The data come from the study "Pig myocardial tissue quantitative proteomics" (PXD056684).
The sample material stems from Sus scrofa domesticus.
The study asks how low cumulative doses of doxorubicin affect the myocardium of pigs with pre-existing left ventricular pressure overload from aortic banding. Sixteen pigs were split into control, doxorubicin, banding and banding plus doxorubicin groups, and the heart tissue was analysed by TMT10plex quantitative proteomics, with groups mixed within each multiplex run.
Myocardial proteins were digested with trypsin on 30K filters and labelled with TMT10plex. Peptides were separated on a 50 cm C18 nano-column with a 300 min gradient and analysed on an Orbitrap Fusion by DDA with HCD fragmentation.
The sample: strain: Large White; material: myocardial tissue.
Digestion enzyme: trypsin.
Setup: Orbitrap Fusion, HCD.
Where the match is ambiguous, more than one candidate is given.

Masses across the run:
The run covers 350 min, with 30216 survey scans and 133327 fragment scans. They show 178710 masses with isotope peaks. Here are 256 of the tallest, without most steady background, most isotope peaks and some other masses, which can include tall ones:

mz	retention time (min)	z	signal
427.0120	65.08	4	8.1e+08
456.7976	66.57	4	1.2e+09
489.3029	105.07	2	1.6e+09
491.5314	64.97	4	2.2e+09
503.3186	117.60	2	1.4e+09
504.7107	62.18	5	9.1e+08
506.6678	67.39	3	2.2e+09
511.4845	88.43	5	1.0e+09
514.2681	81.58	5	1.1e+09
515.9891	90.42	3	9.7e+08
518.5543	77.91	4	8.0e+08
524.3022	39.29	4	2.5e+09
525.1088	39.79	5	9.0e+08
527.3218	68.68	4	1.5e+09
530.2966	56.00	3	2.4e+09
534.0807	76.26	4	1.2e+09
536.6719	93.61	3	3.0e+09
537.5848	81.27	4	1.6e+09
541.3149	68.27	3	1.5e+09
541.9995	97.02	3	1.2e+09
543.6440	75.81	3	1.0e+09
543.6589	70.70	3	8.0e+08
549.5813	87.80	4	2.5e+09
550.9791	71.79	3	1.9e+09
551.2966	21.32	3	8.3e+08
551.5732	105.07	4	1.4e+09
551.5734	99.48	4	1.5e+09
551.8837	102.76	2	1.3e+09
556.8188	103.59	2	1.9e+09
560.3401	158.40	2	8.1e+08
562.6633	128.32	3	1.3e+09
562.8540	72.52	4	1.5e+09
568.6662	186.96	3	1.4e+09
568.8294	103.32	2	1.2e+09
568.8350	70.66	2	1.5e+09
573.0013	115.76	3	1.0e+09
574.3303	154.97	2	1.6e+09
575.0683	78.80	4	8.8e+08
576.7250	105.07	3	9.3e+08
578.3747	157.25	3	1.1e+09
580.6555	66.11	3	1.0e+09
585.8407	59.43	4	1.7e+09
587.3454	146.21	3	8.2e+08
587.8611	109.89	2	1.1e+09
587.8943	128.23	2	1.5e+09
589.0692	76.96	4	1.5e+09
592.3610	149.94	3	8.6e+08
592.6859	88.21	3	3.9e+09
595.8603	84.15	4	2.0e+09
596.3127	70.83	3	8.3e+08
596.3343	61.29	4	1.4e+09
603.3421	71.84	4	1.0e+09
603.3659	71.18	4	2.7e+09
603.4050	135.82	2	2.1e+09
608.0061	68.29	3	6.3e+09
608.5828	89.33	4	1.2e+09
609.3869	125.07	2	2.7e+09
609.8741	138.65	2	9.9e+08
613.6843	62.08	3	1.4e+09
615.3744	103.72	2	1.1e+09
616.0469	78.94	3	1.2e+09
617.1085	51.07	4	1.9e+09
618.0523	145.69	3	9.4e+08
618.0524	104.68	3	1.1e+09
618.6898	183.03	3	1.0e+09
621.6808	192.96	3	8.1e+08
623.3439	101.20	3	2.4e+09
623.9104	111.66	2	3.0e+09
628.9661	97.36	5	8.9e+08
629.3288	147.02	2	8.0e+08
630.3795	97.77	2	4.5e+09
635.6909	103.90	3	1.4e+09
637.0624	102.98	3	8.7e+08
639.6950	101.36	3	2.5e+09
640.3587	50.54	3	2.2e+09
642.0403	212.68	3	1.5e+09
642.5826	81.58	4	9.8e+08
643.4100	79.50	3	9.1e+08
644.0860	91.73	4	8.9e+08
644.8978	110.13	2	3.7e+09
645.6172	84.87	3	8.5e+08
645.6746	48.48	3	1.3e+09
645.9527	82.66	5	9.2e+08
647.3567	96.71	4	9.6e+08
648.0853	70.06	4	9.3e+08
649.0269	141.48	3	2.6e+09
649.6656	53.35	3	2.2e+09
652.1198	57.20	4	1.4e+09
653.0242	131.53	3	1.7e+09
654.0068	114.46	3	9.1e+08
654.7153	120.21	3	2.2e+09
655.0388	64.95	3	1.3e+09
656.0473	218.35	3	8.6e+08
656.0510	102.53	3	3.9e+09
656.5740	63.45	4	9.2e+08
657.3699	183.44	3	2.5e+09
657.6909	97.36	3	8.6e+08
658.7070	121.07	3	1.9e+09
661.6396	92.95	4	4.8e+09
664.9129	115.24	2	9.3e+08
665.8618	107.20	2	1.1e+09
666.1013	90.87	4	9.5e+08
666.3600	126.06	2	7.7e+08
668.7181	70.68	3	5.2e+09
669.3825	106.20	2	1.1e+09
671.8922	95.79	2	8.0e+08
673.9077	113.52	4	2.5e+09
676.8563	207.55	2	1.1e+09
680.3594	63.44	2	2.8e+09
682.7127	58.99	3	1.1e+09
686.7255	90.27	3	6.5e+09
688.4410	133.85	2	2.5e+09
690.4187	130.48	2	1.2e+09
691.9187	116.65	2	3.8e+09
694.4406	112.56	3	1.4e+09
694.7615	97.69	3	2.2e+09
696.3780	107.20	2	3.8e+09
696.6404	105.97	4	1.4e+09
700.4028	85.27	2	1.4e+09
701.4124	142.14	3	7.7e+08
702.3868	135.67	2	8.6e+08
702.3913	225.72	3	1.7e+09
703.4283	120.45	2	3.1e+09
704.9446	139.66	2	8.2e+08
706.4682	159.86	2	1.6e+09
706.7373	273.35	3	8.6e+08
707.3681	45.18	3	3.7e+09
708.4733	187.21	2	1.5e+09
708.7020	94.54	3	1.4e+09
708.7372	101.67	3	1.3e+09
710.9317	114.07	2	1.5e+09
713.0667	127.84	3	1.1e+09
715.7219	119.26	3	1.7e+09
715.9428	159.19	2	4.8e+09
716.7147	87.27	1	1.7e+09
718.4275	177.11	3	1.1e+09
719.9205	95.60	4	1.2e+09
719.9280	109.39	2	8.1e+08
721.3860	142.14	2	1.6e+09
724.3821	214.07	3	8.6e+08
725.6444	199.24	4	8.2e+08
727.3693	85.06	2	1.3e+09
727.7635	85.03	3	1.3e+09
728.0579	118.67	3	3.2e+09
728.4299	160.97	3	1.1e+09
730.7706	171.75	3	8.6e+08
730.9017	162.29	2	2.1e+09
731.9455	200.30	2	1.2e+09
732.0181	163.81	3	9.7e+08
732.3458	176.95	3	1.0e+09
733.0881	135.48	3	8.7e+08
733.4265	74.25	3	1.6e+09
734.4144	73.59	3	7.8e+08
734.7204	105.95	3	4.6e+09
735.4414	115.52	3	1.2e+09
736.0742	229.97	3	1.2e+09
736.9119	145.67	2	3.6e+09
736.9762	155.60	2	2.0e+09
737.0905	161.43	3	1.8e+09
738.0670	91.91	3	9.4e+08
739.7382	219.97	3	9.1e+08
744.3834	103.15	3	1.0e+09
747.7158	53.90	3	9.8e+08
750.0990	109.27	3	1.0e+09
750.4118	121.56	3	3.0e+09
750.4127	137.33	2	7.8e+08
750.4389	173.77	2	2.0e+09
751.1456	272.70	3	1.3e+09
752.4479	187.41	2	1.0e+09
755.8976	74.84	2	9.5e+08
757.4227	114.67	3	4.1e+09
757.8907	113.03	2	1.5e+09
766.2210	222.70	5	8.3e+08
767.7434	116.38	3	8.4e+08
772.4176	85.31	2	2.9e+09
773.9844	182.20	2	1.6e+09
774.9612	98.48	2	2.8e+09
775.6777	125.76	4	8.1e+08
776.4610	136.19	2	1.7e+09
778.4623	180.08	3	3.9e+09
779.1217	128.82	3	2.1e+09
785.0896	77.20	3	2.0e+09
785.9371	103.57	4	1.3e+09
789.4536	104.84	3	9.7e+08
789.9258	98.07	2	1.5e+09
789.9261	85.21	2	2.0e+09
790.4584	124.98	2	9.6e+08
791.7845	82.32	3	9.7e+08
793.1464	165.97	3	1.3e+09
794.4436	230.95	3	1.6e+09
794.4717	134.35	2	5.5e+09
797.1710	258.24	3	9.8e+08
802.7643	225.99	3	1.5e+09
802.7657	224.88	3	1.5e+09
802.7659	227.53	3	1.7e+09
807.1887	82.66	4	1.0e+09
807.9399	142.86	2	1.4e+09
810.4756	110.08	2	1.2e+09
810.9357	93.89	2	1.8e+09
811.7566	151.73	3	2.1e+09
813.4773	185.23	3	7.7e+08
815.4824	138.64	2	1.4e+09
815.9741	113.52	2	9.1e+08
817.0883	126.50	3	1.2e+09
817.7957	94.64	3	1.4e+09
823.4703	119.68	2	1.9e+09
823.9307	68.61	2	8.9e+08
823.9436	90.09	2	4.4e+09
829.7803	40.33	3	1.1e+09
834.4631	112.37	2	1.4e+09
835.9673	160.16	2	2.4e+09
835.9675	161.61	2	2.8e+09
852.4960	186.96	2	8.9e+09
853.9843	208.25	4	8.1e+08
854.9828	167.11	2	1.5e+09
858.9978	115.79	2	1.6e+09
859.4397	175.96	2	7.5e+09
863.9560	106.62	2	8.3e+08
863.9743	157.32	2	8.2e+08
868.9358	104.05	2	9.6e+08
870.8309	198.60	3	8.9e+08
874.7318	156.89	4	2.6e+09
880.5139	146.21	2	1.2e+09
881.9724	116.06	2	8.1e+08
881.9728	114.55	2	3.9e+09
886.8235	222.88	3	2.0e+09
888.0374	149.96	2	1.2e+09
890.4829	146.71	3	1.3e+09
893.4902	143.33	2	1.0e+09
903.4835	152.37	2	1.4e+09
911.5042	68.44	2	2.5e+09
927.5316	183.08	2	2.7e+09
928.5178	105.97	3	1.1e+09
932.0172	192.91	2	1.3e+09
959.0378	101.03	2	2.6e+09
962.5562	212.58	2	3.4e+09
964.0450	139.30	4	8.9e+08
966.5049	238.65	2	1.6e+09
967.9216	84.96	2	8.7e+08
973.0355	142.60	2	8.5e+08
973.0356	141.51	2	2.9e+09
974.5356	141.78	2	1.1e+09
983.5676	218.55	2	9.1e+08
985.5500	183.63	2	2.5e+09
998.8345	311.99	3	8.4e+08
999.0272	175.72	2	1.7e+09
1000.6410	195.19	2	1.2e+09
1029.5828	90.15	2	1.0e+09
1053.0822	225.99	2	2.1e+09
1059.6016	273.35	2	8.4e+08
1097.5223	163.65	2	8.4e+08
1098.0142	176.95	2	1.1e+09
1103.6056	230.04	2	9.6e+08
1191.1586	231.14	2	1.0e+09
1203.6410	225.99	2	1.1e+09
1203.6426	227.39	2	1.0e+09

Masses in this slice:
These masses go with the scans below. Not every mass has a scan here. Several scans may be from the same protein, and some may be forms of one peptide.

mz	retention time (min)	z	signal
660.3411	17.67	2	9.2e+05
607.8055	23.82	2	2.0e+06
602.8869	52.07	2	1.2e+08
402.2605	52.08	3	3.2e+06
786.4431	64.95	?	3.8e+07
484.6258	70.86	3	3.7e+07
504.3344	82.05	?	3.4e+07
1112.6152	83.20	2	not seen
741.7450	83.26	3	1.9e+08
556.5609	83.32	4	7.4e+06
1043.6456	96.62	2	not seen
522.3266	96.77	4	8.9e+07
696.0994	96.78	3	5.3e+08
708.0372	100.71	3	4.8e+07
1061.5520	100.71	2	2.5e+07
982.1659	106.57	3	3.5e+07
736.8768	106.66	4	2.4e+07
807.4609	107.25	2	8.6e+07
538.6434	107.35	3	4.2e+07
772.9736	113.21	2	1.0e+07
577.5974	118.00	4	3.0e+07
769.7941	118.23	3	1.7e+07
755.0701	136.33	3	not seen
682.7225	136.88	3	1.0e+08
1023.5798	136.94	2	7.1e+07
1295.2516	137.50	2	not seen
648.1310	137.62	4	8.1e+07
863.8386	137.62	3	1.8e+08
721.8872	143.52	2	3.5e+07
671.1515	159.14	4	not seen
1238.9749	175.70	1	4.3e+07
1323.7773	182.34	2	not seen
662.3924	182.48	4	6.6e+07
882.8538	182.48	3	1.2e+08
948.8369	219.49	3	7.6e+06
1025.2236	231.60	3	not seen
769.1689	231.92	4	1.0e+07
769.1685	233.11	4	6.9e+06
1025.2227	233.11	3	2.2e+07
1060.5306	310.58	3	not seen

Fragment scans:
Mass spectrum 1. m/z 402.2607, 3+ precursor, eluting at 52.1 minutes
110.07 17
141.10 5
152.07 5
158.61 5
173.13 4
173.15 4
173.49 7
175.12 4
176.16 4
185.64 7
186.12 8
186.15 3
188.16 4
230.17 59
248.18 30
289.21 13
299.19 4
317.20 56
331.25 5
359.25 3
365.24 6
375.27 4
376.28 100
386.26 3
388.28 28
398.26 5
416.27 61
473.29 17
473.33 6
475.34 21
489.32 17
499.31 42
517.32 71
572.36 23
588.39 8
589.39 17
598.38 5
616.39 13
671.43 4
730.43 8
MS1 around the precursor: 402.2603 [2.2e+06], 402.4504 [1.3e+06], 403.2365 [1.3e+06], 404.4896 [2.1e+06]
Leading candidate: (tmt)-SVTVNVK(tmt) [very high, 99%]
Fragment assignments: whole tag at 230.17 | a1+ at 289.21 | b1+ at 317.20 | y1-NH3+ at 359.25 | y1+ at 376.28 | a2+ at 388.28 | b2-H2O+ at 398.26 | b2+ at 416.27 | y2+ at 475.34 | a3+ at 489.32 | b3-H2O+ at 499.31 | b3+ at 517.32 | y3-NH3+ at 572.36 | a4+ at 588.39 | y3+ at 589.39 | b4-H2O+ at 598.38 | b4+ at 616.39 | y4-NH3+ at 671.43 | b5+ at 730.43

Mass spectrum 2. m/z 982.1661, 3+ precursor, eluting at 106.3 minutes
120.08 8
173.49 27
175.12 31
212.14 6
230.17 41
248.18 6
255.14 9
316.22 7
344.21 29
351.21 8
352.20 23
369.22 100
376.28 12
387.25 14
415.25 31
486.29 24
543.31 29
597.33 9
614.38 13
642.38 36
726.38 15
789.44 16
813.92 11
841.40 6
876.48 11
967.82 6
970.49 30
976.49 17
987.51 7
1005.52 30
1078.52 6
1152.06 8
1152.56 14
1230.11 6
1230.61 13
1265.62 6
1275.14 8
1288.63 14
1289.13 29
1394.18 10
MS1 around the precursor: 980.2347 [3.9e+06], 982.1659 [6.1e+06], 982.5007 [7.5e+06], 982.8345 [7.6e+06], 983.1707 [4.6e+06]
Leading candidate: (tmt)-NAAGVFSEPSESTGAITVRDEVEPPR [very high, 99%]
Fragment assignments: imm. F at 120.08 | y1+ at 175.12 | whole tag at 230.17 | y2-NH3+ at 255.14 | a1+ at 316.22 | b1+ at 344.21 | y3-H2O+ at 351.21 | y3-NH3+ at 352.20 | y3+ at 369.22 | a2+ at 387.25 | b2+ at 415.25 | b3+ at 486.29 | b4+ at 543.31 | y5+ at 597.33 | a5+ at 614.38 | b5+ at 642.38 | y6+ at 726.38 | b6+ at 789.44 | y15++ at 813.92 | y7+ at 841.40 | b7+ at 876.48 | y18++ at 970.49 | precursor-NH3+++ at 976.49 | b8-H2O+ at 987.51 | b8+ at 1005.52 | y20++ at 1078.52 | y21++ at 1152.06 | y21++ isotope at 1152.56 | y23++ at 1230.11 | y23++ isotope at 1230.61 | y24++ at 1265.62 | b23++ at 1288.63 | b23++ isotope at 1289.13

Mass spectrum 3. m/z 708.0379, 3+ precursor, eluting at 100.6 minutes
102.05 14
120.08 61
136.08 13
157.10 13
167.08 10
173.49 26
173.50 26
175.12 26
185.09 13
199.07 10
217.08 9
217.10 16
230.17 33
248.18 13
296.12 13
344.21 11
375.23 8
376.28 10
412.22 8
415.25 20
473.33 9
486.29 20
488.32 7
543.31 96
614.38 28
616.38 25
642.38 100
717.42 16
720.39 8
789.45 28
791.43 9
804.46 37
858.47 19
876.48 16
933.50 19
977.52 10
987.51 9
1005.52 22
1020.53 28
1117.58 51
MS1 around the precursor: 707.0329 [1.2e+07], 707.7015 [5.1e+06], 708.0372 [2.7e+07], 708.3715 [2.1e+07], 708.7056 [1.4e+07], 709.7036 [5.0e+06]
Relative to scan 2, this peptide measures about 822.38 Da lighter. Shared peaks include that scan's b2+, b3+, b4+, b5+, b6+, b7+, b8+ and y1+.
Leading candidate: (tmt)-NAAGVFSEPSESTGAITVR [very high, 99%]
Fragment assignments: imm. E at 102.05 | imm. F at 120.08 | internal-GV at 157.10 | internal-PS-H2O at 167.08 | y1+ at 175.12 | internal-PS at 185.09 | internal-SE-H2O at 199.07 | internal-SE at 217.08 | whole tag at 230.17 | b1+ at 344.21 | y3+ at 375.23 | b2+ at 415.25 | b3+ at 486.29 | y4+ at 488.32 | b4+ at 543.31 | a5+ at 614.38 | y6+ at 616.38 | b5+ at 642.38 | y7+ at 717.42 | b6+ at 789.45 | y8+ at 804.46 | b7-H2O+ at 858.47 | b7+ at 876.48 | y9+ at 933.50 | a8+ at 977.52 | b8-H2O+ at 987.51 | b8+ at 1005.52 | y10+ at 1020.53 | y11+ at 1117.58

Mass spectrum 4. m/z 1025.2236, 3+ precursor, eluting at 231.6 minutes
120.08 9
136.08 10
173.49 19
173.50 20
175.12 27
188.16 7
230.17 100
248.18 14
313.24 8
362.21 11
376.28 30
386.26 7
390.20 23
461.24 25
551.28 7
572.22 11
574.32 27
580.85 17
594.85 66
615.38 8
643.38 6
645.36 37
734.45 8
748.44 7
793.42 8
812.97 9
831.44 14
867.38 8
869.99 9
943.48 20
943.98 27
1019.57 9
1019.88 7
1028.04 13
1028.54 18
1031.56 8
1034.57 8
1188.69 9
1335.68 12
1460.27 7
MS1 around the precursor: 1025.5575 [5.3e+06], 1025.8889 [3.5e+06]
Leading candidate: (tmt)-C(cam)ALAWK(tmt)PPLQDGGSDIINYIVER [very high, 99%]
Fragment assignments: imm. Y at 136.08 | y1+ at 175.12 | whole tag at 230.17 | a1+ at 362.21 | b1+ at 390.20 | b2+ at 461.24 | internal-PPLQD at 551.28 | b3+ at 574.32 | b6++ at 594.85 | internal-AWK(tmt) at 615.38 | b7++ at 643.38 | b4+ at 645.36 | b9++ at 748.44 | y6+ at 793.42 | b5+ at 831.44 | b11++ at 869.99 | y17++ at 943.48 | y17++ isotope at 943.98 | b15++ at 1028.04 | b15++ isotope at 1028.54 | b6+ at 1188.69 | y12+ at 1335.68

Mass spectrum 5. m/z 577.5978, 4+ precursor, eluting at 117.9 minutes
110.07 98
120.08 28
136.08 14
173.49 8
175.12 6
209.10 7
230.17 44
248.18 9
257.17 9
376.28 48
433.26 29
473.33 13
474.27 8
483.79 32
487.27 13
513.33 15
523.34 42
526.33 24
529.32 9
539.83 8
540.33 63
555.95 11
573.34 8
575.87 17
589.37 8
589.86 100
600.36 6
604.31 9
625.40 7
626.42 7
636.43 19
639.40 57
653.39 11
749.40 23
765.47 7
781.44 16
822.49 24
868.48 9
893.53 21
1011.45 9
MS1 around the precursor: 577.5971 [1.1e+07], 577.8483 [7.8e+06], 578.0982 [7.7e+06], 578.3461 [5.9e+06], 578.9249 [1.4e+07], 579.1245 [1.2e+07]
Leading candidate: (tmt)-YK(tmt)DTIVVHAGELFK(tmt) [very high, 99%]
Fragment assignments: imm. H at 110.07 | imm. F at 120.08 | imm. Y at 136.08 | internal-HA at 209.10 | whole tag at 230.17 | y1+ at 376.28 | b3++ at 433.26 | b4++ at 483.79 | y2+ at 523.34 | b5++ at 540.33 | precursor-NH3++++ at 573.34 | b6++ at 589.86 | y3+ at 636.43 | b7++ at 639.40 | y4+ at 765.47 | y5+ at 822.49 | y6+ at 893.53

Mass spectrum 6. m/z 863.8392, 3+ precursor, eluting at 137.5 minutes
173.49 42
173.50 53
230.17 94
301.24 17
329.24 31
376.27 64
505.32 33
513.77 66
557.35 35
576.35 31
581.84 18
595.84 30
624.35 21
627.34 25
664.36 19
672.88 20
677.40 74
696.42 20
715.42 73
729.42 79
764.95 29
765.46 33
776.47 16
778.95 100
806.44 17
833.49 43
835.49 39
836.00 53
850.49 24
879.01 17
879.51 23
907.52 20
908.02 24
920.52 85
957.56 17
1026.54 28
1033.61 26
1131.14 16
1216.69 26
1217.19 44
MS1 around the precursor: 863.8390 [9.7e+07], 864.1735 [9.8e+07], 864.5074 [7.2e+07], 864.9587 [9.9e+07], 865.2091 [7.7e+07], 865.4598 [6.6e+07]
Leading candidate: (tmt)-VLDRPGPPEGPIVISGVTAEK(tmt) [very high, 99%]
Fragment assignments: whole tag at 230.17 | a1+ at 301.24 | b1+ at 329.24 | y1+ at 376.27 | y2+ at 505.32 | b3+ at 557.35 | y3+ at 576.35 | b9++ at 595.84 | b10++ at 624.35 | b11-NH3++ at 664.36 | b11++ at 672.88 | y4+ at 677.40 | b4-NH3+ at 696.42 | b12++ at 729.42 | y5+ at 776.47 | b13++ at 778.95 | y6+ at 833.49 | b14++ at 835.49 | b14++ isotope at 836.00 | b6-NH3+ at 850.49 | b15++ at 879.01 | b15++ isotope at 879.51 | b16++ at 907.52 | b16++ isotope at 908.02 | y7+ at 920.52 | y8+ at 1033.61 | y20++ at 1131.14

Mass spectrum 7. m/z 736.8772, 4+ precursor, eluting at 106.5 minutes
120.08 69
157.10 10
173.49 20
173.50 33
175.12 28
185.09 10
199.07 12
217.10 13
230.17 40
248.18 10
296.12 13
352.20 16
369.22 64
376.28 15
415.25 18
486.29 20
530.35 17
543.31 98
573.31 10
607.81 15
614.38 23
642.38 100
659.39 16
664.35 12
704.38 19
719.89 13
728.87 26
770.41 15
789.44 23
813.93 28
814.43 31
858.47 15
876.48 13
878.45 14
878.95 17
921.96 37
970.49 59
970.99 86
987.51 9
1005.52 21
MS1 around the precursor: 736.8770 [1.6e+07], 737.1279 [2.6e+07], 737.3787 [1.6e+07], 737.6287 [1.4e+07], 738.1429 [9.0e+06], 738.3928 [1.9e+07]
The same neutral mass as scan 2, at another charge and at about the same time. Recurring here: that scan's b5+, b6+, b7+, b8+, y1+, y3+, y15++ and y18++.
Leading candidate: (tmt)-NAAGVFSEPSESTGAITVRDEVEPPR [very high, 99%]
Fragment assignments: imm. F at 120.08 | internal-GV at 157.10 | y1+ at 175.12 | internal-PS at 185.09 | whole tag at 230.17 | y3-NH3+ at 352.20 | y3+ at 369.22 | b2+ at 415.25 | b3+ at 486.29 | b4+ at 543.31 | a5+ at 614.38 | b5+ at 642.38 | y13++ at 719.89 | y14++ at 770.41 | b6+ at 789.44 | y15++ at 813.93 | y15++ isotope at 814.43 | b7-H2O+ at 858.47 | b7+ at 876.48 | y16++ at 878.45 | y16++ isotope at 878.95 | y17++ at 921.96 | y18++ at 970.49 | y18++ isotope at 970.99 | b8-H2O+ at 987.51 | b8+ at 1005.52

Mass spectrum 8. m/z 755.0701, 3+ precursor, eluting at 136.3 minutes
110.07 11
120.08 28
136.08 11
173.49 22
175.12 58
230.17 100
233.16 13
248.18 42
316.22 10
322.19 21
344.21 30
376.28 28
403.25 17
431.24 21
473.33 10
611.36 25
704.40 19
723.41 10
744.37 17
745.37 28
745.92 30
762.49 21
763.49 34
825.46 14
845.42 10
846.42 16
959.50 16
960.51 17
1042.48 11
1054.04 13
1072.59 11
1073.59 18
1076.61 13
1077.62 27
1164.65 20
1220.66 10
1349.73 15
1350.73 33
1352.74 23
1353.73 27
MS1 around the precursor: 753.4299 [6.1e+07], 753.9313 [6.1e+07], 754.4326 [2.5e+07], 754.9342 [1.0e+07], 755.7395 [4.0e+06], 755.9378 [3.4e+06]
Leading candidate: (tmt)-FK(tmt)TTGLDEGIEYEFR [high, 90%]
Fragment assignments: imm. F at 120.08 | imm. Y at 136.08 | y1+ at 175.12 | whole tag at 230.17 | y2+ at 322.19 | b7++ at 611.36 | b9++ at 704.40 | b11++ at 825.46 | y8+ at 1042.48

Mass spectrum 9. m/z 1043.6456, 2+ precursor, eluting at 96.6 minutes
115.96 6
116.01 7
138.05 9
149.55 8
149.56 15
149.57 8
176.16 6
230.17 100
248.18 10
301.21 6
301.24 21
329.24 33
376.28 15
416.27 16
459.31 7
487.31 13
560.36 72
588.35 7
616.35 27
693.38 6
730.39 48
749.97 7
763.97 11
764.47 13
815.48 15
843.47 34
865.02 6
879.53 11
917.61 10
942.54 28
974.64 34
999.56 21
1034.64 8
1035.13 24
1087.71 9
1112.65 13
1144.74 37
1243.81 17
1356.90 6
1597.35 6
Leading candidate: (tmt)-VSAENIVGIGK(tmt)PSK(tmt) [very high, 99%]
Fragment assignments: whole tag at 230.17 | a1+ at 301.24 | b1+ at 329.24 | y1+ at 376.28 | b2+ at 416.27 | a3+ at 459.31 | b3+ at 487.31 | y3+ at 560.36 | a4+ at 588.35 | b4+ at 616.35 | b5+ at 730.39 | b11++ at 763.97 | b11++ isotope at 764.47 | a6+ at 815.48 | b6+ at 843.47 | y13++ at 879.53 | y4+ at 917.61 | b7+ at 942.54 | y5+ at 974.64 | b8+ at 999.56 | precursor-H2O++ at 1034.64 | precursor-NH3++ at 1035.13 | y6+ at 1087.71 | b9+ at 1112.65 | y7+ at 1144.74 | y8+ at 1243.81 | y9+ at 1356.90

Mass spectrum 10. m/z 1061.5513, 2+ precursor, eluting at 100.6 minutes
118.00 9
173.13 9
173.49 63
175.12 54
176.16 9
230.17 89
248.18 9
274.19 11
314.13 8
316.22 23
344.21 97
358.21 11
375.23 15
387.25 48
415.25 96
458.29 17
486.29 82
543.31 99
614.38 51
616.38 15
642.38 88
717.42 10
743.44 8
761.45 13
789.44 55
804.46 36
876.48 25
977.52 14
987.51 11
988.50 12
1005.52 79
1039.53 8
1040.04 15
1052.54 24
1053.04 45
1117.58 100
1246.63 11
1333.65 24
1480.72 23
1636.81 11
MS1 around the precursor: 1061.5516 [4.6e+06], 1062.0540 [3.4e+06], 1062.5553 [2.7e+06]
Same neutral mass as scan 3, at another charge and at about the same time. Shared peaks include that scan's b7+, b8+, y1+, y3+, y6+, y7+, y8+ and y11+.
Leading candidate: (tmt)-NAAGVFSEPSESTGAITVR [very high, 99%]
Fragment assignments: y1+ at 175.12 | whole tag at 230.17 | y2+ at 274.19 | internal-SEP at 314.13 | a1+ at 316.22 | b1+ at 344.21 | y3-NH3+ at 358.21 | y3+ at 375.23 | a2+ at 387.25 | b2+ at 415.25 | a3+ at 458.29 | b3+ at 486.29 | b4+ at 543.31 | a5+ at 614.38 | y6+ at 616.38 | b5+ at 642.38 | y7+ at 717.42 | a6+ at 761.45 | b6+ at 789.44 | y8+ at 804.46 | b7+ at 876.48 | a8+ at 977.52 | b8-H2O+ at 987.51 | b8-H2O+ isotope at 988.50 | b8+ at 1005.52 | precursor-H2O++ at 1052.54 | precursor-NH3++ at 1053.04 | y11+ at 1117.58 | y12+ at 1246.63 | y13+ at 1333.65 | y14+ at 1480.72 | y16+ at 1636.81

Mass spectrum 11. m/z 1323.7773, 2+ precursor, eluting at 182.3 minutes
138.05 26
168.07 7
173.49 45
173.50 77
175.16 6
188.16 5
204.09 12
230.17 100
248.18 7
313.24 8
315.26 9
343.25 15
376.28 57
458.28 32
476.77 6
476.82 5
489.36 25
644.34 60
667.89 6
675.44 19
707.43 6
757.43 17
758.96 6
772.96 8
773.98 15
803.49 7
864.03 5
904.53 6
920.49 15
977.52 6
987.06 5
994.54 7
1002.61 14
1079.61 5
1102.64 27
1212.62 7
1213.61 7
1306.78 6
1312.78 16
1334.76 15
Leading candidate: (tmt)-IDADIYGK(tmt)PIPTTQWIK(tmt) [very high, 99%]
Fragment assignments: whole tag at 230.17 | a1+ at 315.26 | b1+ at 343.25 | y1+ at 376.28 | b2+ at 458.28 | y2+ at 489.36 | b4+ at 644.34 | b8++ at 667.89 | y3+ at 675.44 | b5+ at 757.43 | b10++ at 772.96 | y4+ at 803.49 | y11++ at 864.03 | y5+ at 904.53 | b6+ at 920.49 | b7+ at 977.52 | b15++ at 1079.61 | y7+ at 1102.64 | a8+ at 1306.78 | y9+ at 1312.78 | b8+ at 1334.76

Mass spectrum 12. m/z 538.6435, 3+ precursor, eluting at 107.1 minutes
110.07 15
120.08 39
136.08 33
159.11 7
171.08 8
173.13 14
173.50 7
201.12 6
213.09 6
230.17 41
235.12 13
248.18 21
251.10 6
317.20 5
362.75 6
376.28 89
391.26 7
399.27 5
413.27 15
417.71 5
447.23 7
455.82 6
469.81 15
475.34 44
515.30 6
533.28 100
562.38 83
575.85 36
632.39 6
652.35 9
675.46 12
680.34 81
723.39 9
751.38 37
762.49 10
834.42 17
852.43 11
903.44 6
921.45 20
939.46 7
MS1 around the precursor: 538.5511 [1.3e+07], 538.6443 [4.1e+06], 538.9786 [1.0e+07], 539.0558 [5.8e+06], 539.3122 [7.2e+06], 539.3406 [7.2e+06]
Leading candidate: (tmt)-STDFATSLSVK(tmt) [very high, 99%]
Fragment assignments: imm. F at 120.08 | internal-SL-CO at 173.13 | internal-SL at 201.12 | whole tag at 230.17 | b1+ at 317.20 | y1+ at 376.28 | y2+ at 475.34 | b3+ at 533.28 | y3+ at 562.38 | a4+ at 652.35 | y4+ at 675.46 | b4+ at 680.34 | a5+ at 723.39 | b5+ at 751.38 | y5+ at 762.49 | b6-H2O+ at 834.42 | b6+ at 852.43 | b7-H2O+ at 921.45 | b7+ at 939.46

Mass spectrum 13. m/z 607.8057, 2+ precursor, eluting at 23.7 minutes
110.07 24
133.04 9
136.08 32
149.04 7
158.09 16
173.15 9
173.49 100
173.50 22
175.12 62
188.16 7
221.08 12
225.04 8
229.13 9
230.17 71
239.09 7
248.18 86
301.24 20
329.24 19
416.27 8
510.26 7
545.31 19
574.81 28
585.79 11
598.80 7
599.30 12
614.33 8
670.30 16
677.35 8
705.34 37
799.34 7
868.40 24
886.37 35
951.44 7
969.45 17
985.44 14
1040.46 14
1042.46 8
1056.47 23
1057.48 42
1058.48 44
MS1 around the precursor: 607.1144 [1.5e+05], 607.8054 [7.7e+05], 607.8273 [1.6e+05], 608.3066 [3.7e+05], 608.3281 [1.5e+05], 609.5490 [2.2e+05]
Leading candidate: (tmt)-VSEC(cam)YTAR [very high, 99%]
Fragment assignments: imm. C(cam) at 133.04 | imm. Y at 136.08 | y1-NH3+ at 158.09 | y1+ at 175.12 | y2-NH3+ at 229.13 | whole tag at 230.17 | a1+ at 301.24 | b1+ at 329.24 | b2+ at 416.27 | y4+ at 510.26 | b3+ at 545.31 | precursor-H2O++ at 598.80 | y5+ at 670.30 | a4+ at 677.35 | b4+ at 705.34 | y6+ at 799.34 | b5+ at 868.40 | y7+ at 886.37 | b6-H2O+ at 951.44 | b6+ at 969.45

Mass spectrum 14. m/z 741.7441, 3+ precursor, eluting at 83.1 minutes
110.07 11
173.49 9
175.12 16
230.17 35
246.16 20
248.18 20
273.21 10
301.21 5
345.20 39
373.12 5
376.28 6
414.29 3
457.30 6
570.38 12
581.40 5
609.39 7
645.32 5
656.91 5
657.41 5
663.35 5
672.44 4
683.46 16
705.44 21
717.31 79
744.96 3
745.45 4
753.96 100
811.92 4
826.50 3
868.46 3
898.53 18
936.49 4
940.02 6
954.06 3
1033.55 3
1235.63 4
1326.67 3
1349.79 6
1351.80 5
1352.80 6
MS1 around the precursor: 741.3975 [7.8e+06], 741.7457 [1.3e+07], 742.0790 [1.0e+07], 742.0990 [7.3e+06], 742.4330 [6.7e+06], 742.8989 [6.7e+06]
Leading candidate: (tmt)-DPC(cam)DPPGK(tmt)PEAIIVTR [very high, 99%]
Fragment assignments: y1+ at 175.12 | whole tag at 230.17 | y5++ at 301.21 | b1+ at 345.20 | internal-PC(cam)D at 373.12 | internal-PPGK(tmt) at 609.39 | y10++ at 656.91 | y10++ isotope at 657.41 | b8++ at 663.35 | y6+ at 672.44 | y11++ at 705.44 | b4+ at 717.31 | y12-H2O++ at 744.96 | y12-NH3++ at 745.45 | y12++ at 753.96 | b11++ at 811.92 | b12++ at 868.46 | y8+ at 898.53 | y15++ at 940.02

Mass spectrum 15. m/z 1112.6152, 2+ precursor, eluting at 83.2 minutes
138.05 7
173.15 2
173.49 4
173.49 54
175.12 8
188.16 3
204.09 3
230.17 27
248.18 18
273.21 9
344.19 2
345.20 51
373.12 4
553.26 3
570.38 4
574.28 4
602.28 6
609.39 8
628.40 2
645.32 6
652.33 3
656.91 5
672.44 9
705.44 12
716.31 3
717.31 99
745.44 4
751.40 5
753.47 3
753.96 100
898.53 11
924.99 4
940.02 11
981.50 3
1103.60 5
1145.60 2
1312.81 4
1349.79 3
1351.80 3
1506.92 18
Leading candidate: (tmt)-DPC(cam)DPPGK(tmt)PEAIIVTR via the M+1 peak [very high, 99%]
Fragment assignments: y1+ at 175.12 | whole tag at 230.17 | b1+ at 345.20 | internal-PC(cam)D at 373.12 | a3+ at 574.28 | b3+ at 602.28 | internal-PPGK(tmt) at 609.39 | y9++ at 628.40 | y10++ at 656.91 | y6+ at 672.44 | y11++ at 705.44 | b4+ at 717.31 | y12-NH3++ at 745.44 | y12++ at 753.96 | y8+ at 898.53 | b13++ at 924.99 | y15++ at 940.02 | precursor-NH3++ at 1103.60 | y10+ at 1312.81 | y12+ at 1506.92

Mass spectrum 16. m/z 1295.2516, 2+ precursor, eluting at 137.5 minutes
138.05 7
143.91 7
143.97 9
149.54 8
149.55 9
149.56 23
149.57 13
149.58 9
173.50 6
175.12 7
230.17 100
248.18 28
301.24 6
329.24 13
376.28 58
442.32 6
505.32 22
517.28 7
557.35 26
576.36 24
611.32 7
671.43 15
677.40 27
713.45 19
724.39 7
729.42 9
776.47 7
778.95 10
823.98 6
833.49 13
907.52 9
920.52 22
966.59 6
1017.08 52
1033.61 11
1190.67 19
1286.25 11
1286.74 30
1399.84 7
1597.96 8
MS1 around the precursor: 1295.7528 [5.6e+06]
The same neutral mass as scan 6, at another charge and at about the same time. Shared peaks include that scan's y1+, y2+, y3+, y4+, y5+, y6+, y7+ and y8+.
Leading candidate: (tmt)-VLDRPGPPEGPIVISGVTAEK(tmt) [very high, 99%]
Fragment assignments: whole tag at 230.17 | a1+ at 301.24 | b1+ at 329.24 | y1+ at 376.28 | b2+ at 442.32 | y2+ at 505.32 | b3+ at 557.35 | y3+ at 576.36 | y4+ at 677.40 | b4+ at 713.45 | b12++ at 729.42 | y5+ at 776.47 | b13++ at 778.95 | y6+ at 833.49 | b16++ at 907.52 | y7+ at 920.52 | y18++ at 1017.08 | y8+ at 1033.61 | b9+ at 1190.67 | precursor-H2O++ at 1286.25 | precursor-NH3++ at 1286.74 | y12+ at 1399.84

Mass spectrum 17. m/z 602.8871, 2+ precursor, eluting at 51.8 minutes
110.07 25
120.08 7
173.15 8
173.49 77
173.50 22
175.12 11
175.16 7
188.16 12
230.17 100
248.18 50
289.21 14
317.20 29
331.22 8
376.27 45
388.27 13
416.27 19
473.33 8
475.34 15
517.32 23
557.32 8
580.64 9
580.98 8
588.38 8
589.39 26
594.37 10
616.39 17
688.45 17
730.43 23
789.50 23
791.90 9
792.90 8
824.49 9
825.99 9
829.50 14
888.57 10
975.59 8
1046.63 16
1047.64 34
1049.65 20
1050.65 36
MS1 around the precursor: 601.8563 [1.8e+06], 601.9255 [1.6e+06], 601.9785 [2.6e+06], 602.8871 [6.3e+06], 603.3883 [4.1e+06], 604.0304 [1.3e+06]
Same neutral mass as scan 1, at another charge and at about the same time. Recurring here: that scan's b1+, b2+, b3+, b4+, b5+, y1+, y2+ and y3+.
Leading candidate: (tmt)-SVTVNVK(tmt) [very high, 99%]
Fragment assignments: whole tag at 230.17 | a1+ at 289.21 | b1+ at 317.20 | y1+ at 376.27 | a2+ at 388.27 | b2+ at 416.27 | y2+ at 475.34 | b3+ at 517.32 | y3+ at 589.39 | precursor-NH3++ at 594.37 | b4+ at 616.39 | y4+ at 688.45 | b5+ at 730.43 | y5+ at 789.50 | b6+ at 829.50 | y6+ at 888.57

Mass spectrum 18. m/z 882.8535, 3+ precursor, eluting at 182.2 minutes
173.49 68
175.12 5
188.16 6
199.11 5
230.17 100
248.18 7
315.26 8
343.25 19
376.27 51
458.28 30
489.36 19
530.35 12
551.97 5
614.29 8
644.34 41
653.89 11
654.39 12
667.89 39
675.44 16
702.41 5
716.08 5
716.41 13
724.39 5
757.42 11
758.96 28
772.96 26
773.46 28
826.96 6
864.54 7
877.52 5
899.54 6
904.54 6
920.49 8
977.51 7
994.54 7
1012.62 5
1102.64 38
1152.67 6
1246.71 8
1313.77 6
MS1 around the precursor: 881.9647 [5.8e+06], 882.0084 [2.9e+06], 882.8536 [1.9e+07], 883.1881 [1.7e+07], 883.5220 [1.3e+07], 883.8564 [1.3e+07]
The same neutral mass as scan 11, at another charge and at about the same time. Recurring here: that scan's b7+, b8++, b10++, y1+, y2+, y3+, y5+ and y7+.
Leading candidate: (tmt)-IDADIYGK(tmt)PIPTTQWIK(tmt) [very high, 99%]
Fragment assignments: internal-PT at 199.11 | whole tag at 230.17 | a1+ at 315.26 | b1+ at 343.25 | y1+ at 376.27 | b2+ at 458.28 | y2+ at 489.36 | internal-PTTQW at 614.29 | b4+ at 644.34 | b8++ at 667.89 | y3+ at 675.44 | b9++ at 716.41 | b5+ at 757.42 | b10++ at 772.96 | b10++ isotope at 773.46 | y5+ at 904.54 | b6+ at 920.49 | b7+ at 977.51 | y7+ at 1102.64

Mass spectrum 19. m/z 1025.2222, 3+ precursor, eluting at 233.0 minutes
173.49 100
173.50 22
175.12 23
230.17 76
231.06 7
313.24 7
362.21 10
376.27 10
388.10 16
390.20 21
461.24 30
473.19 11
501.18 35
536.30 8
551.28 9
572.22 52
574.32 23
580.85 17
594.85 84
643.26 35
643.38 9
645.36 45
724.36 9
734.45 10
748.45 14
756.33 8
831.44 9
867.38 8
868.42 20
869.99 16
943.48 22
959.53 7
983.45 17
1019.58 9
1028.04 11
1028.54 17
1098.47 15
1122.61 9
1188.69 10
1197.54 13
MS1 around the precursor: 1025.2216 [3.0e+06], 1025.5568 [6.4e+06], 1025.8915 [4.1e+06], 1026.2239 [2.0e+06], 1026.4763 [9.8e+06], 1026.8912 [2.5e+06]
Same precursor as scan 4. The peaks in common include that scan's b6+, b6++, b7++, b9++, b11++, b15++, y1+ and y17++.
Leading candidate: (tmt)-C(cam)ALAWK(tmt)PPLQDGGSDIINYIVER [very high, 99%]
Fragment assignments: y1+ at 175.12 | whole tag at 230.17 | a1+ at 362.21 | b1+ at 390.20 | b2+ at 461.24 | internal-PPLQD at 551.28 | b3+ at 574.32 | b6++ at 594.85 | b7++ at 643.38 | b4+ at 645.36 | b9++ at 748.45 | b5+ at 831.44 | b11++ at 869.99 | y17++ at 943.48 | b15++ at 1028.04 | b15++ isotope at 1028.54 | b6+ at 1188.69

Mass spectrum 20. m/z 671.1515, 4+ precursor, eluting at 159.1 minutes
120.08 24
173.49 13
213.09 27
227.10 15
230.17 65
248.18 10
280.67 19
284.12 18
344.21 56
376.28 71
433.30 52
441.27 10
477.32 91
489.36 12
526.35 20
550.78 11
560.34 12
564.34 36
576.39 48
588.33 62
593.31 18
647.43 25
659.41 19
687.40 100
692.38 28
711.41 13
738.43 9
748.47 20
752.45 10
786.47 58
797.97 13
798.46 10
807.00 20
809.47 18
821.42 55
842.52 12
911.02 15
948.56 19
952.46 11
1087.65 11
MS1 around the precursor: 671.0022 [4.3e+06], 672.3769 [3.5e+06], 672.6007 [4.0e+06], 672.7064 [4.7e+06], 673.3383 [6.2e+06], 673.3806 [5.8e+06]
Leading candidate: (tmt)-NPFVVPDAPK(tmt)APEITAVTK(tmt) [very high, 99%]
Fragment assignments: imm. F at 120.08 | internal-PD at 213.09 | internal-PE at 227.10 | whole tag at 230.17 | internal-PDA at 284.12 | b1+ at 344.21 | y1+ at 376.28 | b2+ at 441.27 | y2+ at 477.32 | internal-APK(tmt) at 526.35 | a3+ at 560.34 | y3+ at 576.39 | b3+ at 588.33 | y4+ at 647.43 | a4+ at 659.41 | b4+ at 687.40 | internal-PDAPK(tmt) at 738.43 | y5+ at 748.47 | internal-PK(tmt)APE at 752.45 | b5+ at 786.47 | b11++ at 797.97 | y11++ at 807.00 | internal-PDAPK(tmt)A at 809.47 | y12++ at 842.52 | b13++ at 911.02 | y14++ at 948.56 | y8+ at 1087.65
Apparently also in the isolation window: (tmt)-ESFVEMSSSSFMGK(tmt), 3+, precursor 671.00. Ions: y2+ at 433.30 | y3+ at 564.34 | b3+ at 593.31 | b4+ at 692.38 | y4+ at 711.41 | b5+ at 821.42 | b6+ at 952.46

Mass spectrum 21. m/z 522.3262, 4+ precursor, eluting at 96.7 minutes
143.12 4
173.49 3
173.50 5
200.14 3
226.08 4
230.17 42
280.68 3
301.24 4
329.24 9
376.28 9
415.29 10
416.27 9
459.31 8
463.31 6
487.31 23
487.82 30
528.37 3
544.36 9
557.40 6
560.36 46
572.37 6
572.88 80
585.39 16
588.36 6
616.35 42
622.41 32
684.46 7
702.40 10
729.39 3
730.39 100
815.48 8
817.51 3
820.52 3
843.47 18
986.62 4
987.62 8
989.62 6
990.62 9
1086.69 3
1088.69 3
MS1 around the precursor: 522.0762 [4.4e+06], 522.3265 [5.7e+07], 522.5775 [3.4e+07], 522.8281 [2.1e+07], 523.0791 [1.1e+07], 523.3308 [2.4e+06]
Same neutral mass as scan 9, in a different charge state and at about the same time. The peaks in common include scan 9's b1+, b2+, b3+, b4+, b5+, b6+, y1+ and y3+.
Leading candidate: (tmt)-VSAENIVGIGK(tmt)PSK(tmt) [very high, 99%]
Fragment assignments: whole tag at 230.17 | y3++ at 280.68 | a1+ at 301.24 | b1+ at 329.24 | y1+ at 376.28 | internal-GK(tmt) at 415.29 | b2+ at 416.27 | y4++ at 459.31 | y2+ at 463.31 | b3+ at 487.31 | y5++ at 487.82 | internal-IGK(tmt) at 528.37 | y6++ at 544.36 | y3+ at 560.36 | y7++ at 572.88 | internal-GIGK(tmt) at 585.39 | a4+ at 588.36 | b4+ at 616.35 | y8++ at 622.41 | a5+ at 702.40 | b5+ at 730.39 | a6+ at 815.48 | b6+ at 843.47

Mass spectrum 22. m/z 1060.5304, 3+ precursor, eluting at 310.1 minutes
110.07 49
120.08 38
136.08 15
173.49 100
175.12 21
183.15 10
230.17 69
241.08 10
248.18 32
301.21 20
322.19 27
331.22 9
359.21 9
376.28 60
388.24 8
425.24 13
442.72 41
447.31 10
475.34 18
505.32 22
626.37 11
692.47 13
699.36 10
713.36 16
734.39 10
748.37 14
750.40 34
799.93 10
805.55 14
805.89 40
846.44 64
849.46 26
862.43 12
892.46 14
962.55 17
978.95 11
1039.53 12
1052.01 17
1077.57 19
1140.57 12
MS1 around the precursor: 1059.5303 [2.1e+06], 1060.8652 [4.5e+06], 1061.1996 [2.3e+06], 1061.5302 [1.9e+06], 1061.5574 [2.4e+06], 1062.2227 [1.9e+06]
Leading candidate: (tmt)-ASFTNVIDTQFEVTGLVEDNRYEFR [high, 90%]
Fragment assignments: imm. F at 120.08 | imm. Y at 136.08 | y1+ at 175.12 | whole tag at 230.17 | b1+ at 301.21 | y2+ at 322.19 | b2+ at 388.24 | y6++ at 442.72 | b5+ at 750.40 | b6+ at 849.46 | b7+ at 962.55 | y17++ at 1052.01 | b8+ at 1077.57

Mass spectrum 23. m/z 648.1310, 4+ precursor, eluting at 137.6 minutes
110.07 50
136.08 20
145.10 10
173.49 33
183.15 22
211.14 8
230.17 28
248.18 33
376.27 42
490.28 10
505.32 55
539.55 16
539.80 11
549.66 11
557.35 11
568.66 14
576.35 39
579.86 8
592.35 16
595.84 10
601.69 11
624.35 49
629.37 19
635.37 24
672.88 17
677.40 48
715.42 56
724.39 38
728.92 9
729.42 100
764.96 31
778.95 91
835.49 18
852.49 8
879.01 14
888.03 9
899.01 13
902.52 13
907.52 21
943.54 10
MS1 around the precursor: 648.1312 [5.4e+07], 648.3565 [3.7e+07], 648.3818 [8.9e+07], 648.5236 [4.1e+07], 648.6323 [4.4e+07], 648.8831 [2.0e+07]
The same neutral mass as scan 6, at another charge and at about the same time. Shared peaks include scan 6's b13++, b14++, b15++, b16++, y1+, y2+, y3+ and y4+.
Leading candidate: (tmt)-VLDRPGPPEGPIVISGVTAEK(tmt) [very high, 99%]
Fragment assignments: internal-PI-CO at 183.15 | internal-PI at 211.14 | whole tag at 230.17 | y1+ at 376.27 | y2+ at 505.32 | b3+ at 557.35 | y3+ at 576.35 | b9++ at 595.84 | b10++ at 624.35 | b11++ at 672.88 | y4+ at 677.40 | b12++ at 729.42 | b13++ at 778.95 | b14++ at 835.49 | b15++ at 879.01 | b16-NH3++ at 899.01 | b16++ at 907.52

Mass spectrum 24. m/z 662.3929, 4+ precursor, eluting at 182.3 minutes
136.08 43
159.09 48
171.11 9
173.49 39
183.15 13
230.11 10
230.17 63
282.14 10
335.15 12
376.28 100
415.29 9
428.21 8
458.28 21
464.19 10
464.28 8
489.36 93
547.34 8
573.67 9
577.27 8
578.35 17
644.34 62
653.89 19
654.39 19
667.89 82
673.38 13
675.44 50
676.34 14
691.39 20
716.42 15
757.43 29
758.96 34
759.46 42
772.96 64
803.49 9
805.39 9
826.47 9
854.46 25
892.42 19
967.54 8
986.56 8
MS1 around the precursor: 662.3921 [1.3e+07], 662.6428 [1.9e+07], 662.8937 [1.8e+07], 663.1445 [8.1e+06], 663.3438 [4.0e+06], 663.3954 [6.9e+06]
The same neutral mass as scan 11, in a different charge state and at about the same time. Shared peaks include that scan's b4+, b5+, b8++, b10++, y1+, y2+, y3+ and y4+.
Leading candidate: (tmt)-IDADIYGK(tmt)PIPTTQWIK(tmt) [very high, 99%]
Fragment assignments: imm. Y at 136.08 | imm. W at 159.09 | internal-TQ at 230.11 | whole tag at 230.17 | y1+ at 376.28 | internal-GK(tmt) at 415.29 | internal-PTTQ at 428.21 | b2+ at 458.28 | y2+ at 489.36 | internal-YGK(tmt) at 578.35 | b4+ at 644.34 | b8++ at 667.89 | y3+ at 675.44 | b9++ at 716.42 | b5+ at 757.43 | b10++ at 772.96 | y4+ at 803.49 | b14++ at 986.56

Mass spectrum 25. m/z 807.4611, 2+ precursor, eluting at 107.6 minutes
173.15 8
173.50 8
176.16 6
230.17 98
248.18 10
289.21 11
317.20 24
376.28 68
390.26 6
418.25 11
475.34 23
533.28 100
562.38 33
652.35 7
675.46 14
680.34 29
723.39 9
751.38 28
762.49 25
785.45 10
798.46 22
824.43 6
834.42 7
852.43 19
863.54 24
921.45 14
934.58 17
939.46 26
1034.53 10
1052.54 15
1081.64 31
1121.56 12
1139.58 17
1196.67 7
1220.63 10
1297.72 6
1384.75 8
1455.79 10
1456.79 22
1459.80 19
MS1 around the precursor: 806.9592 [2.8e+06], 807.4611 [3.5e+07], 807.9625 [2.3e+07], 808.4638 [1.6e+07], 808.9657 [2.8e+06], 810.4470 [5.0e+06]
The same neutral mass as scan 12, at another charge. The peaks in common include that scan's b5+, b6+, b7+, y1+, y2+, y3+, y4+ and y5+.
Leading candidate: (tmt)-STDFATSLSVK(tmt) [very high, 99%]
Fragment assignments: whole tag at 230.17 | a1+ at 289.21 | b1+ at 317.20 | y1+ at 376.28 | a2+ at 390.26 | b2+ at 418.25 | y2+ at 475.34 | b3+ at 533.28 | y3+ at 562.38 | a4+ at 652.35 | y4+ at 675.46 | b4+ at 680.34 | a5+ at 723.39 | b5+ at 751.38 | y5+ at 762.49 | precursor-H2O++ at 798.46 | a6+ at 824.43 | b6-H2O+ at 834.42 | b6+ at 852.43 | y6+ at 863.54 | b7-H2O+ at 921.45 | y7+ at 934.58 | b7+ at 939.46 | b8-H2O+ at 1034.53 | b8+ at 1052.54 | y8+ at 1081.64 | b9-H2O+ at 1121.56 | b9+ at 1139.58 | y9+ at 1196.67 | b10-H2O+ at 1220.63 | y10+ at 1297.72

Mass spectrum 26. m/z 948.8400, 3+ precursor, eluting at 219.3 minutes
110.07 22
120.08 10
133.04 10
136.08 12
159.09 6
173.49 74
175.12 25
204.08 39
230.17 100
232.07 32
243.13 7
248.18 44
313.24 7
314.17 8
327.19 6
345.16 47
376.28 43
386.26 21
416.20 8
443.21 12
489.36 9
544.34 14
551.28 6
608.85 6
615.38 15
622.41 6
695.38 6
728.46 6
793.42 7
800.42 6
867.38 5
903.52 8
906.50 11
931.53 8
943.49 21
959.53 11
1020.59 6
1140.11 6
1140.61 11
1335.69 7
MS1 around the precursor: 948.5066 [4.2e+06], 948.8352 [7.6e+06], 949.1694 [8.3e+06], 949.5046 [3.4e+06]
Against scan 19, the neutral mass is about 229.15 Da lighter. The peaks in common include that scan's y1+ and y17++. Moved by the same mass: scan 19's b6+ to 959.53.
Leading candidate: C(cam)ALAWK(tmt)PPLQDGGSDIINYIVER [high, 90%]
Fragment assignments: a1+ at 133.04 | imm. Y at 136.08 | imm. W at 159.09 | y1+ at 175.12 | a2+ at 204.08 | whole tag at 230.17 | b2+ at 232.07 | b3+ at 345.16 | b4+ at 416.20 | internal-PPLQD at 551.28 | internal-AWK(tmt) at 615.38 | internal-LAWK(tmt) at 728.46 | y6+ at 793.42 | y7+ at 906.50 | a6+ at 931.53 | y17++ at 943.49 | b6+ at 959.53 | y12+ at 1335.69

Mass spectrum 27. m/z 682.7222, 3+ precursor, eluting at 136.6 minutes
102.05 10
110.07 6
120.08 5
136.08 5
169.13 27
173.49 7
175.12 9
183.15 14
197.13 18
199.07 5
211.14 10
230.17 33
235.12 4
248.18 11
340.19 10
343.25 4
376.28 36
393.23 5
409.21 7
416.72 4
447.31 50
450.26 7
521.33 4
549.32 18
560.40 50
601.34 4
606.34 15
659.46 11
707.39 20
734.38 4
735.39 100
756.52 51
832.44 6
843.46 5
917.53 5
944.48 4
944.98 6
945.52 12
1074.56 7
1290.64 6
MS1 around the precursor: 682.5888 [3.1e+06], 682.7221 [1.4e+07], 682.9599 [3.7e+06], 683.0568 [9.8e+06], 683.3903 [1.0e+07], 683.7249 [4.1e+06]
Leading candidate: (tmt)-YGVGEPLESEPVIAK(tmt) [very high, 99%]
Fragment assignments: imm. E at 102.05 | imm. Y at 136.08 | internal-PV-CO at 169.13 | internal-PL-CO at 183.15 | internal-PV at 197.13 | internal-PL at 211.14 | whole tag at 230.17 | internal-EPL at 340.19 | y1+ at 376.28 | b1+ at 393.23 | y2+ at 447.31 | b2+ at 450.26 | a3+ at 521.33 | b3+ at 549.32 | y3+ at 560.40 | b4+ at 606.34 | y4+ at 659.46 | a5+ at 707.39 | b5+ at 735.39 | y5+ at 756.52 | b6+ at 832.44 | a7+ at 917.53 | b7+ at 945.52 | b8+ at 1074.56 | b10+ at 1290.64

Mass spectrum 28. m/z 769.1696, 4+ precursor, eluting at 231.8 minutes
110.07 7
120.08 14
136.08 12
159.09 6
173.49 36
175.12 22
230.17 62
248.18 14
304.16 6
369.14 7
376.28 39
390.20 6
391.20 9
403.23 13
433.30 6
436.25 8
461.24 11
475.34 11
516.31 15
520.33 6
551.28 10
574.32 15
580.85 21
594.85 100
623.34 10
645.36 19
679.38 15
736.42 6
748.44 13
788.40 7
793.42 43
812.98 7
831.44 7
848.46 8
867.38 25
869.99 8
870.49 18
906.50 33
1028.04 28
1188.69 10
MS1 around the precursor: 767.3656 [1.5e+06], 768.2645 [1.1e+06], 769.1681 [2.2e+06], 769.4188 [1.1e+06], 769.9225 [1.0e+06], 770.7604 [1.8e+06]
The same neutral mass as scan 4, at another charge and at about the same time. Recurring here: that scan's b5+, b6+, b6++, b9++, b11++, b15++, y1+ and y6+.
Leading candidate: (tmt)-C(cam)ALAWK(tmt)PPLQDGGSDIINYIVER [very high, 99%]
Fragment assignments: imm. Y at 136.08 | imm. W at 159.09 | y1+ at 175.12 | whole tag at 230.17 | y2+ at 304.16 | b1+ at 390.20 | internal-INY at 391.20 | y3+ at 403.23 | internal-PPLQ at 436.25 | b2+ at 461.24 | y4+ at 516.31 | internal-PPLQD at 551.28 | b3+ at 574.32 | b6++ at 594.85 | b4+ at 645.36 | y5+ at 679.38 | b9++ at 748.44 | y6+ at 793.42 | b5+ at 831.44 | b11++ at 869.99 | y7+ at 906.50 | b15++ at 1028.04 | b6+ at 1188.69

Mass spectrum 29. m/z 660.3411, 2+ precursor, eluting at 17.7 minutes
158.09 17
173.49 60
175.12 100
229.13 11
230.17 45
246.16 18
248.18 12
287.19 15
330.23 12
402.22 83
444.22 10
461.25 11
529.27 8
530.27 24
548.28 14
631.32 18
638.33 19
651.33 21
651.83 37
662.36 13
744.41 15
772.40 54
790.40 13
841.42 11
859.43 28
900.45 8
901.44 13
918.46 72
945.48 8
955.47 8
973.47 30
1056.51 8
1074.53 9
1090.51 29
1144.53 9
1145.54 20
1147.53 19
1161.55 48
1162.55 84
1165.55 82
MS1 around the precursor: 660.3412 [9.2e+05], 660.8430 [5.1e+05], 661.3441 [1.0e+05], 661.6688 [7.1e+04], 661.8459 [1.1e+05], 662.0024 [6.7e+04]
Leading candidate: (tmt)-GDQELSNTAR [very high, 99%]
Fragment assignments: y1-NH3+ at 158.09 | y1+ at 175.12 | y2-NH3+ at 229.13 | whole tag at 230.17 | y2+ at 246.16 | b1+ at 287.19 | b2+ at 402.22 | y4-NH3+ at 444.22 | y4+ at 461.25 | b3+ at 530.27 | y5+ at 548.28 | precursor-H2O++ at 651.33 | precursor-NH3++ at 651.83 | a5+ at 744.41 | b5+ at 772.40 | y7+ at 790.40 | b6-H2O+ at 841.42 | b6+ at 859.43 | y8-H2O+ at 900.45 | y8-NH3+ at 901.44 | y8+ at 918.46 | a7+ at 945.48 | b7-H2O+ at 955.47 | b7+ at 973.47 | b8-H2O+ at 1056.51 | b8+ at 1074.53

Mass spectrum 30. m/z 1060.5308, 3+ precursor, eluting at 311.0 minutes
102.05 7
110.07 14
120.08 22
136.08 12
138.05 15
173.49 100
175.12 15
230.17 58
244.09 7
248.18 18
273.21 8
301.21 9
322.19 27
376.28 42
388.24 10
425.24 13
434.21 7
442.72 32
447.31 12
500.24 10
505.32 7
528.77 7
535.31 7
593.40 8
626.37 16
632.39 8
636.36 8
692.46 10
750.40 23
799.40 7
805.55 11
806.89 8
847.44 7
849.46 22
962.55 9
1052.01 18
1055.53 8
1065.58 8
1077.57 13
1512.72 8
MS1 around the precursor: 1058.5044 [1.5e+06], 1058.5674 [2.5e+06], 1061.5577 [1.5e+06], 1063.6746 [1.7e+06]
Same precursor as scan 22. Recurring here: that scan's b5+, b6+, b7+, b8+, y1+, y2+, y6++ and y17++.
Leading candidate: (tmt)-ASFTNVIDTQFEVTGLVEDNRYEFR [very high, 99%]
Fragment assignments: imm. E at 102.05 | imm. F at 120.08 | imm. Y at 136.08 | y1+ at 175.12 | whole tag at 230.17 | a1+ at 273.21 | b1+ at 301.21 | y2+ at 322.19 | b2+ at 388.24 | y6++ at 442.72 | y7++ at 500.24 | b3+ at 535.31 | b4+ at 636.36 | b5+ at 750.40 | y13++ at 799.40 | b6+ at 849.46 | b7+ at 962.55 | y17++ at 1052.01 | b8+ at 1077.57

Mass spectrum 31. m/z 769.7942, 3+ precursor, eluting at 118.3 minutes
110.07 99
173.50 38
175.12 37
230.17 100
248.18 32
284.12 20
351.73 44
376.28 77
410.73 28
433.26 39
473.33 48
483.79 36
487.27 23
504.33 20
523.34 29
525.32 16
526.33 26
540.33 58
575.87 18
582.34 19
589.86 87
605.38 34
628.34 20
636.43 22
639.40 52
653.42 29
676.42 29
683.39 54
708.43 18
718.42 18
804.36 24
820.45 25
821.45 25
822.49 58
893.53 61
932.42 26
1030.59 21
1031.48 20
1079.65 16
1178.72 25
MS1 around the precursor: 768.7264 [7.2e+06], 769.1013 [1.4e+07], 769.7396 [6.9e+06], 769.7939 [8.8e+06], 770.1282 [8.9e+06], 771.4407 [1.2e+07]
Same neutral mass as scan 5, at another charge and at about the same time. The peaks in common include scan 5's b5++, b6++, b7++, y1+, y2+, y3+, y5+ and y6+.
Leading candidate: (tmt)-YK(tmt)DTIVVHAGELFK(tmt) [very high, 99%]
Fragment assignments: imm. H at 110.07 | whole tag at 230.17 | y1+ at 376.28 | b3++ at 433.26 | b4++ at 483.79 | y2+ at 523.34 | b5++ at 540.33 | b6++ at 589.86 | y3+ at 636.43 | b7++ at 639.40 | y5+ at 822.49 | y6+ at 893.53 | y7+ at 1030.59 | b5+ at 1079.65 | b6+ at 1178.72

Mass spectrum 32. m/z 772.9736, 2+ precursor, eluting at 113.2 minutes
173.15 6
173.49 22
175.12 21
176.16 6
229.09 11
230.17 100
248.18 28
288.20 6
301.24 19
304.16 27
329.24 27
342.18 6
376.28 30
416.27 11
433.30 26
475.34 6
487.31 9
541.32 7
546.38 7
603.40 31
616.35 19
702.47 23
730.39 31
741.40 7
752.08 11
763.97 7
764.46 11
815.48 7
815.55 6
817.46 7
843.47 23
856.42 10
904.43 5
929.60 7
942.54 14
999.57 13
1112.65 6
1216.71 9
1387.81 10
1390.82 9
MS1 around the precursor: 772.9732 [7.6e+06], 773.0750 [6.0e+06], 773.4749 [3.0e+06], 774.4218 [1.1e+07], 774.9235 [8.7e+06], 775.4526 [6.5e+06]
Against scan 21, this peptide measures about 541.34 Da lighter. The peaks in common include scan 21's b1+, b2+, b3+, b4+, b5+, b6+ and y1+.
Leading candidate: (tmt)-VSAENIVGIGK(tmt) [very high, 99%]
Fragment assignments: whole tag at 230.17 | a1+ at 301.24 | b1+ at 329.24 | y1+ at 376.28 | b2+ at 416.27 | y2+ at 433.30 | b3+ at 487.31 | y3+ at 546.38 | y4+ at 603.40 | b4+ at 616.35 | y5+ at 702.47 | b5+ at 730.39 | precursor-H2O++ at 763.97 | precursor-NH3++ at 764.46 | a6+ at 815.48 | y6+ at 815.55 | b6+ at 843.47 | y7+ at 929.60 | b7+ at 942.54 | b8+ at 999.57 | b9+ at 1112.65 | y10+ at 1216.71

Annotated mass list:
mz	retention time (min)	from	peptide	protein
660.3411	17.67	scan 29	(tmt)-GDQELSNTAR	Titin (A0A8D1CN76)
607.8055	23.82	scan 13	(tmt)-VSEC(cam)YTAR	Titin (A0A8D1CN76)
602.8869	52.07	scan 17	(tmt)-SVTVNVK(tmt)	Titin (A0A8D1CN76)
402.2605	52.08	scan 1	(tmt)-SVTVNVK(tmt)	Titin (A0A8D1CN76)
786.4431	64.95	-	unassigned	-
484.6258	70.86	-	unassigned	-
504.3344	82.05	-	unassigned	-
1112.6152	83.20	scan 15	(tmt)-DPC(cam)DPPGK(tmt)PEAIIVTR via the M+1 peak	Titin (A0A8D1CN76)
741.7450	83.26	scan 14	(tmt)-DPC(cam)DPPGK(tmt)PEAIIVTR	Titin (A0A8D1CN76)
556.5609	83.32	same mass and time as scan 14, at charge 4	(tmt)-DPC(cam)DPPGK(tmt)PEAIIVTR	Titin (A0A8D1CN76)
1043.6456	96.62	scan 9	(tmt)-VSAENIVGIGK(tmt)PSK(tmt)	Titin (A0A8D1CN76)
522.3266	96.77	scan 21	(tmt)-VSAENIVGIGK(tmt)PSK(tmt)	Titin (A0A8D1CN76)
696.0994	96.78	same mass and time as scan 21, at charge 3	(tmt)-VSAENIVGIGK(tmt)PSK(tmt)	Titin (A0A8D1CN76)
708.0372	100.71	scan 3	(tmt)-NAAGVFSEPSESTGAITVR	Titin (A0A8D1CN76)
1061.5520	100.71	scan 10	(tmt)-NAAGVFSEPSESTGAITVR	Titin (A0A8D1CN76)
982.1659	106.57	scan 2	(tmt)-NAAGVFSEPSESTGAITVRDEVEPPR	Titin (A0A8D1CN76)
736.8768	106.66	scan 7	(tmt)-NAAGVFSEPSESTGAITVRDEVEPPR	Titin (A0A8D1CN76)
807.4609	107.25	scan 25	(tmt)-STDFATSLSVK(tmt)	Titin (A0A8D1CN76)
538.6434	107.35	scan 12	(tmt)-STDFATSLSVK(tmt)	Titin (A0A8D1CN76)
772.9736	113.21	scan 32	(tmt)-VSAENIVGIGK(tmt)	Titin (A0A8D1CN76)
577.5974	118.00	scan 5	(tmt)-YK(tmt)DTIVVHAGELFK(tmt)	Titin (A0A8D1CN76)
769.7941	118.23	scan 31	(tmt)-YK(tmt)DTIVVHAGELFK(tmt)	Titin (A0A8D1CN76)
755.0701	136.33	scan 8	(tmt)-FK(tmt)TTGLDEGIEYEFR	Titin (A0A8D1CN76)
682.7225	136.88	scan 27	(tmt)-YGVGEPLESEPVIAK(tmt)	Titin (A0A8D1CN76)
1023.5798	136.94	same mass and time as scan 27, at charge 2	(tmt)-YGVGEPLESEPVIAK(tmt)	Titin (A0A8D1CN76)
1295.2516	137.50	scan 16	(tmt)-VLDRPGPPEGPIVISGVTAEK(tmt)	Titin (A0A8D1CN76)
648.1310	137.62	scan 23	(tmt)-VLDRPGPPEGPIVISGVTAEK(tmt)	Titin (A0A8D1CN76)
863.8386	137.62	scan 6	(tmt)-VLDRPGPPEGPIVISGVTAEK(tmt)	Titin (A0A8D1CN76)
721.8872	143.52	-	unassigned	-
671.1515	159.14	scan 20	(tmt)-NPFVVPDAPK(tmt)APEITAVTK(tmt)	Titin (A0A8D1CN76)
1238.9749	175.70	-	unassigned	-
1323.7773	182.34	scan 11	(tmt)-IDADIYGK(tmt)PIPTTQWIK(tmt)	Titin (A0A8D1CN76)
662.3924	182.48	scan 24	(tmt)-IDADIYGK(tmt)PIPTTQWIK(tmt)	Titin (A0A8D1CN76)
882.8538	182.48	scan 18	(tmt)-IDADIYGK(tmt)PIPTTQWIK(tmt)	Titin (A0A8D1CN76)
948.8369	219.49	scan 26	C(cam)ALAWK(tmt)PPLQDGGSDIINYIVER	Titin (A0A8D1CN76)
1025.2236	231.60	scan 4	(tmt)-C(cam)ALAWK(tmt)PPLQDGGSDIINYIVER	Titin (A0A8D1CN76)
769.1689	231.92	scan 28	(tmt)-C(cam)ALAWK(tmt)PPLQDGGSDIINYIVER	Titin (A0A8D1CN76)
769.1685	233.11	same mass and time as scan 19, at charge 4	(tmt)-C(cam)ALAWK(tmt)PPLQDGGSDIINYIVER	Titin (A0A8D1CN76)
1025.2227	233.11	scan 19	(tmt)-C(cam)ALAWK(tmt)PPLQDGGSDIINYIVER	Titin (A0A8D1CN76)
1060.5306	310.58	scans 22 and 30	(tmt)-ASFTNVIDTQFEVTGLVEDNRYEFR	Titin (A0A8D1CN76)

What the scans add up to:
- Scans 1, 2, 3, 4, 5, 6, 7, 8, 9, 10, 11, 12, 13, 14, 15, 16, 17, 18, 19, 20, 21, 22, 23, 24, 25, 26, 27, 28, 29, 30, 31 and 32: 17 peptides of Titin (A0A8D1CN76). These scans cover residues 15997-16049, 16085-16109, 16114-16139, 16146-16186, 16191-16201, 16223-16273 and 16314-16347 of its 27023 residues.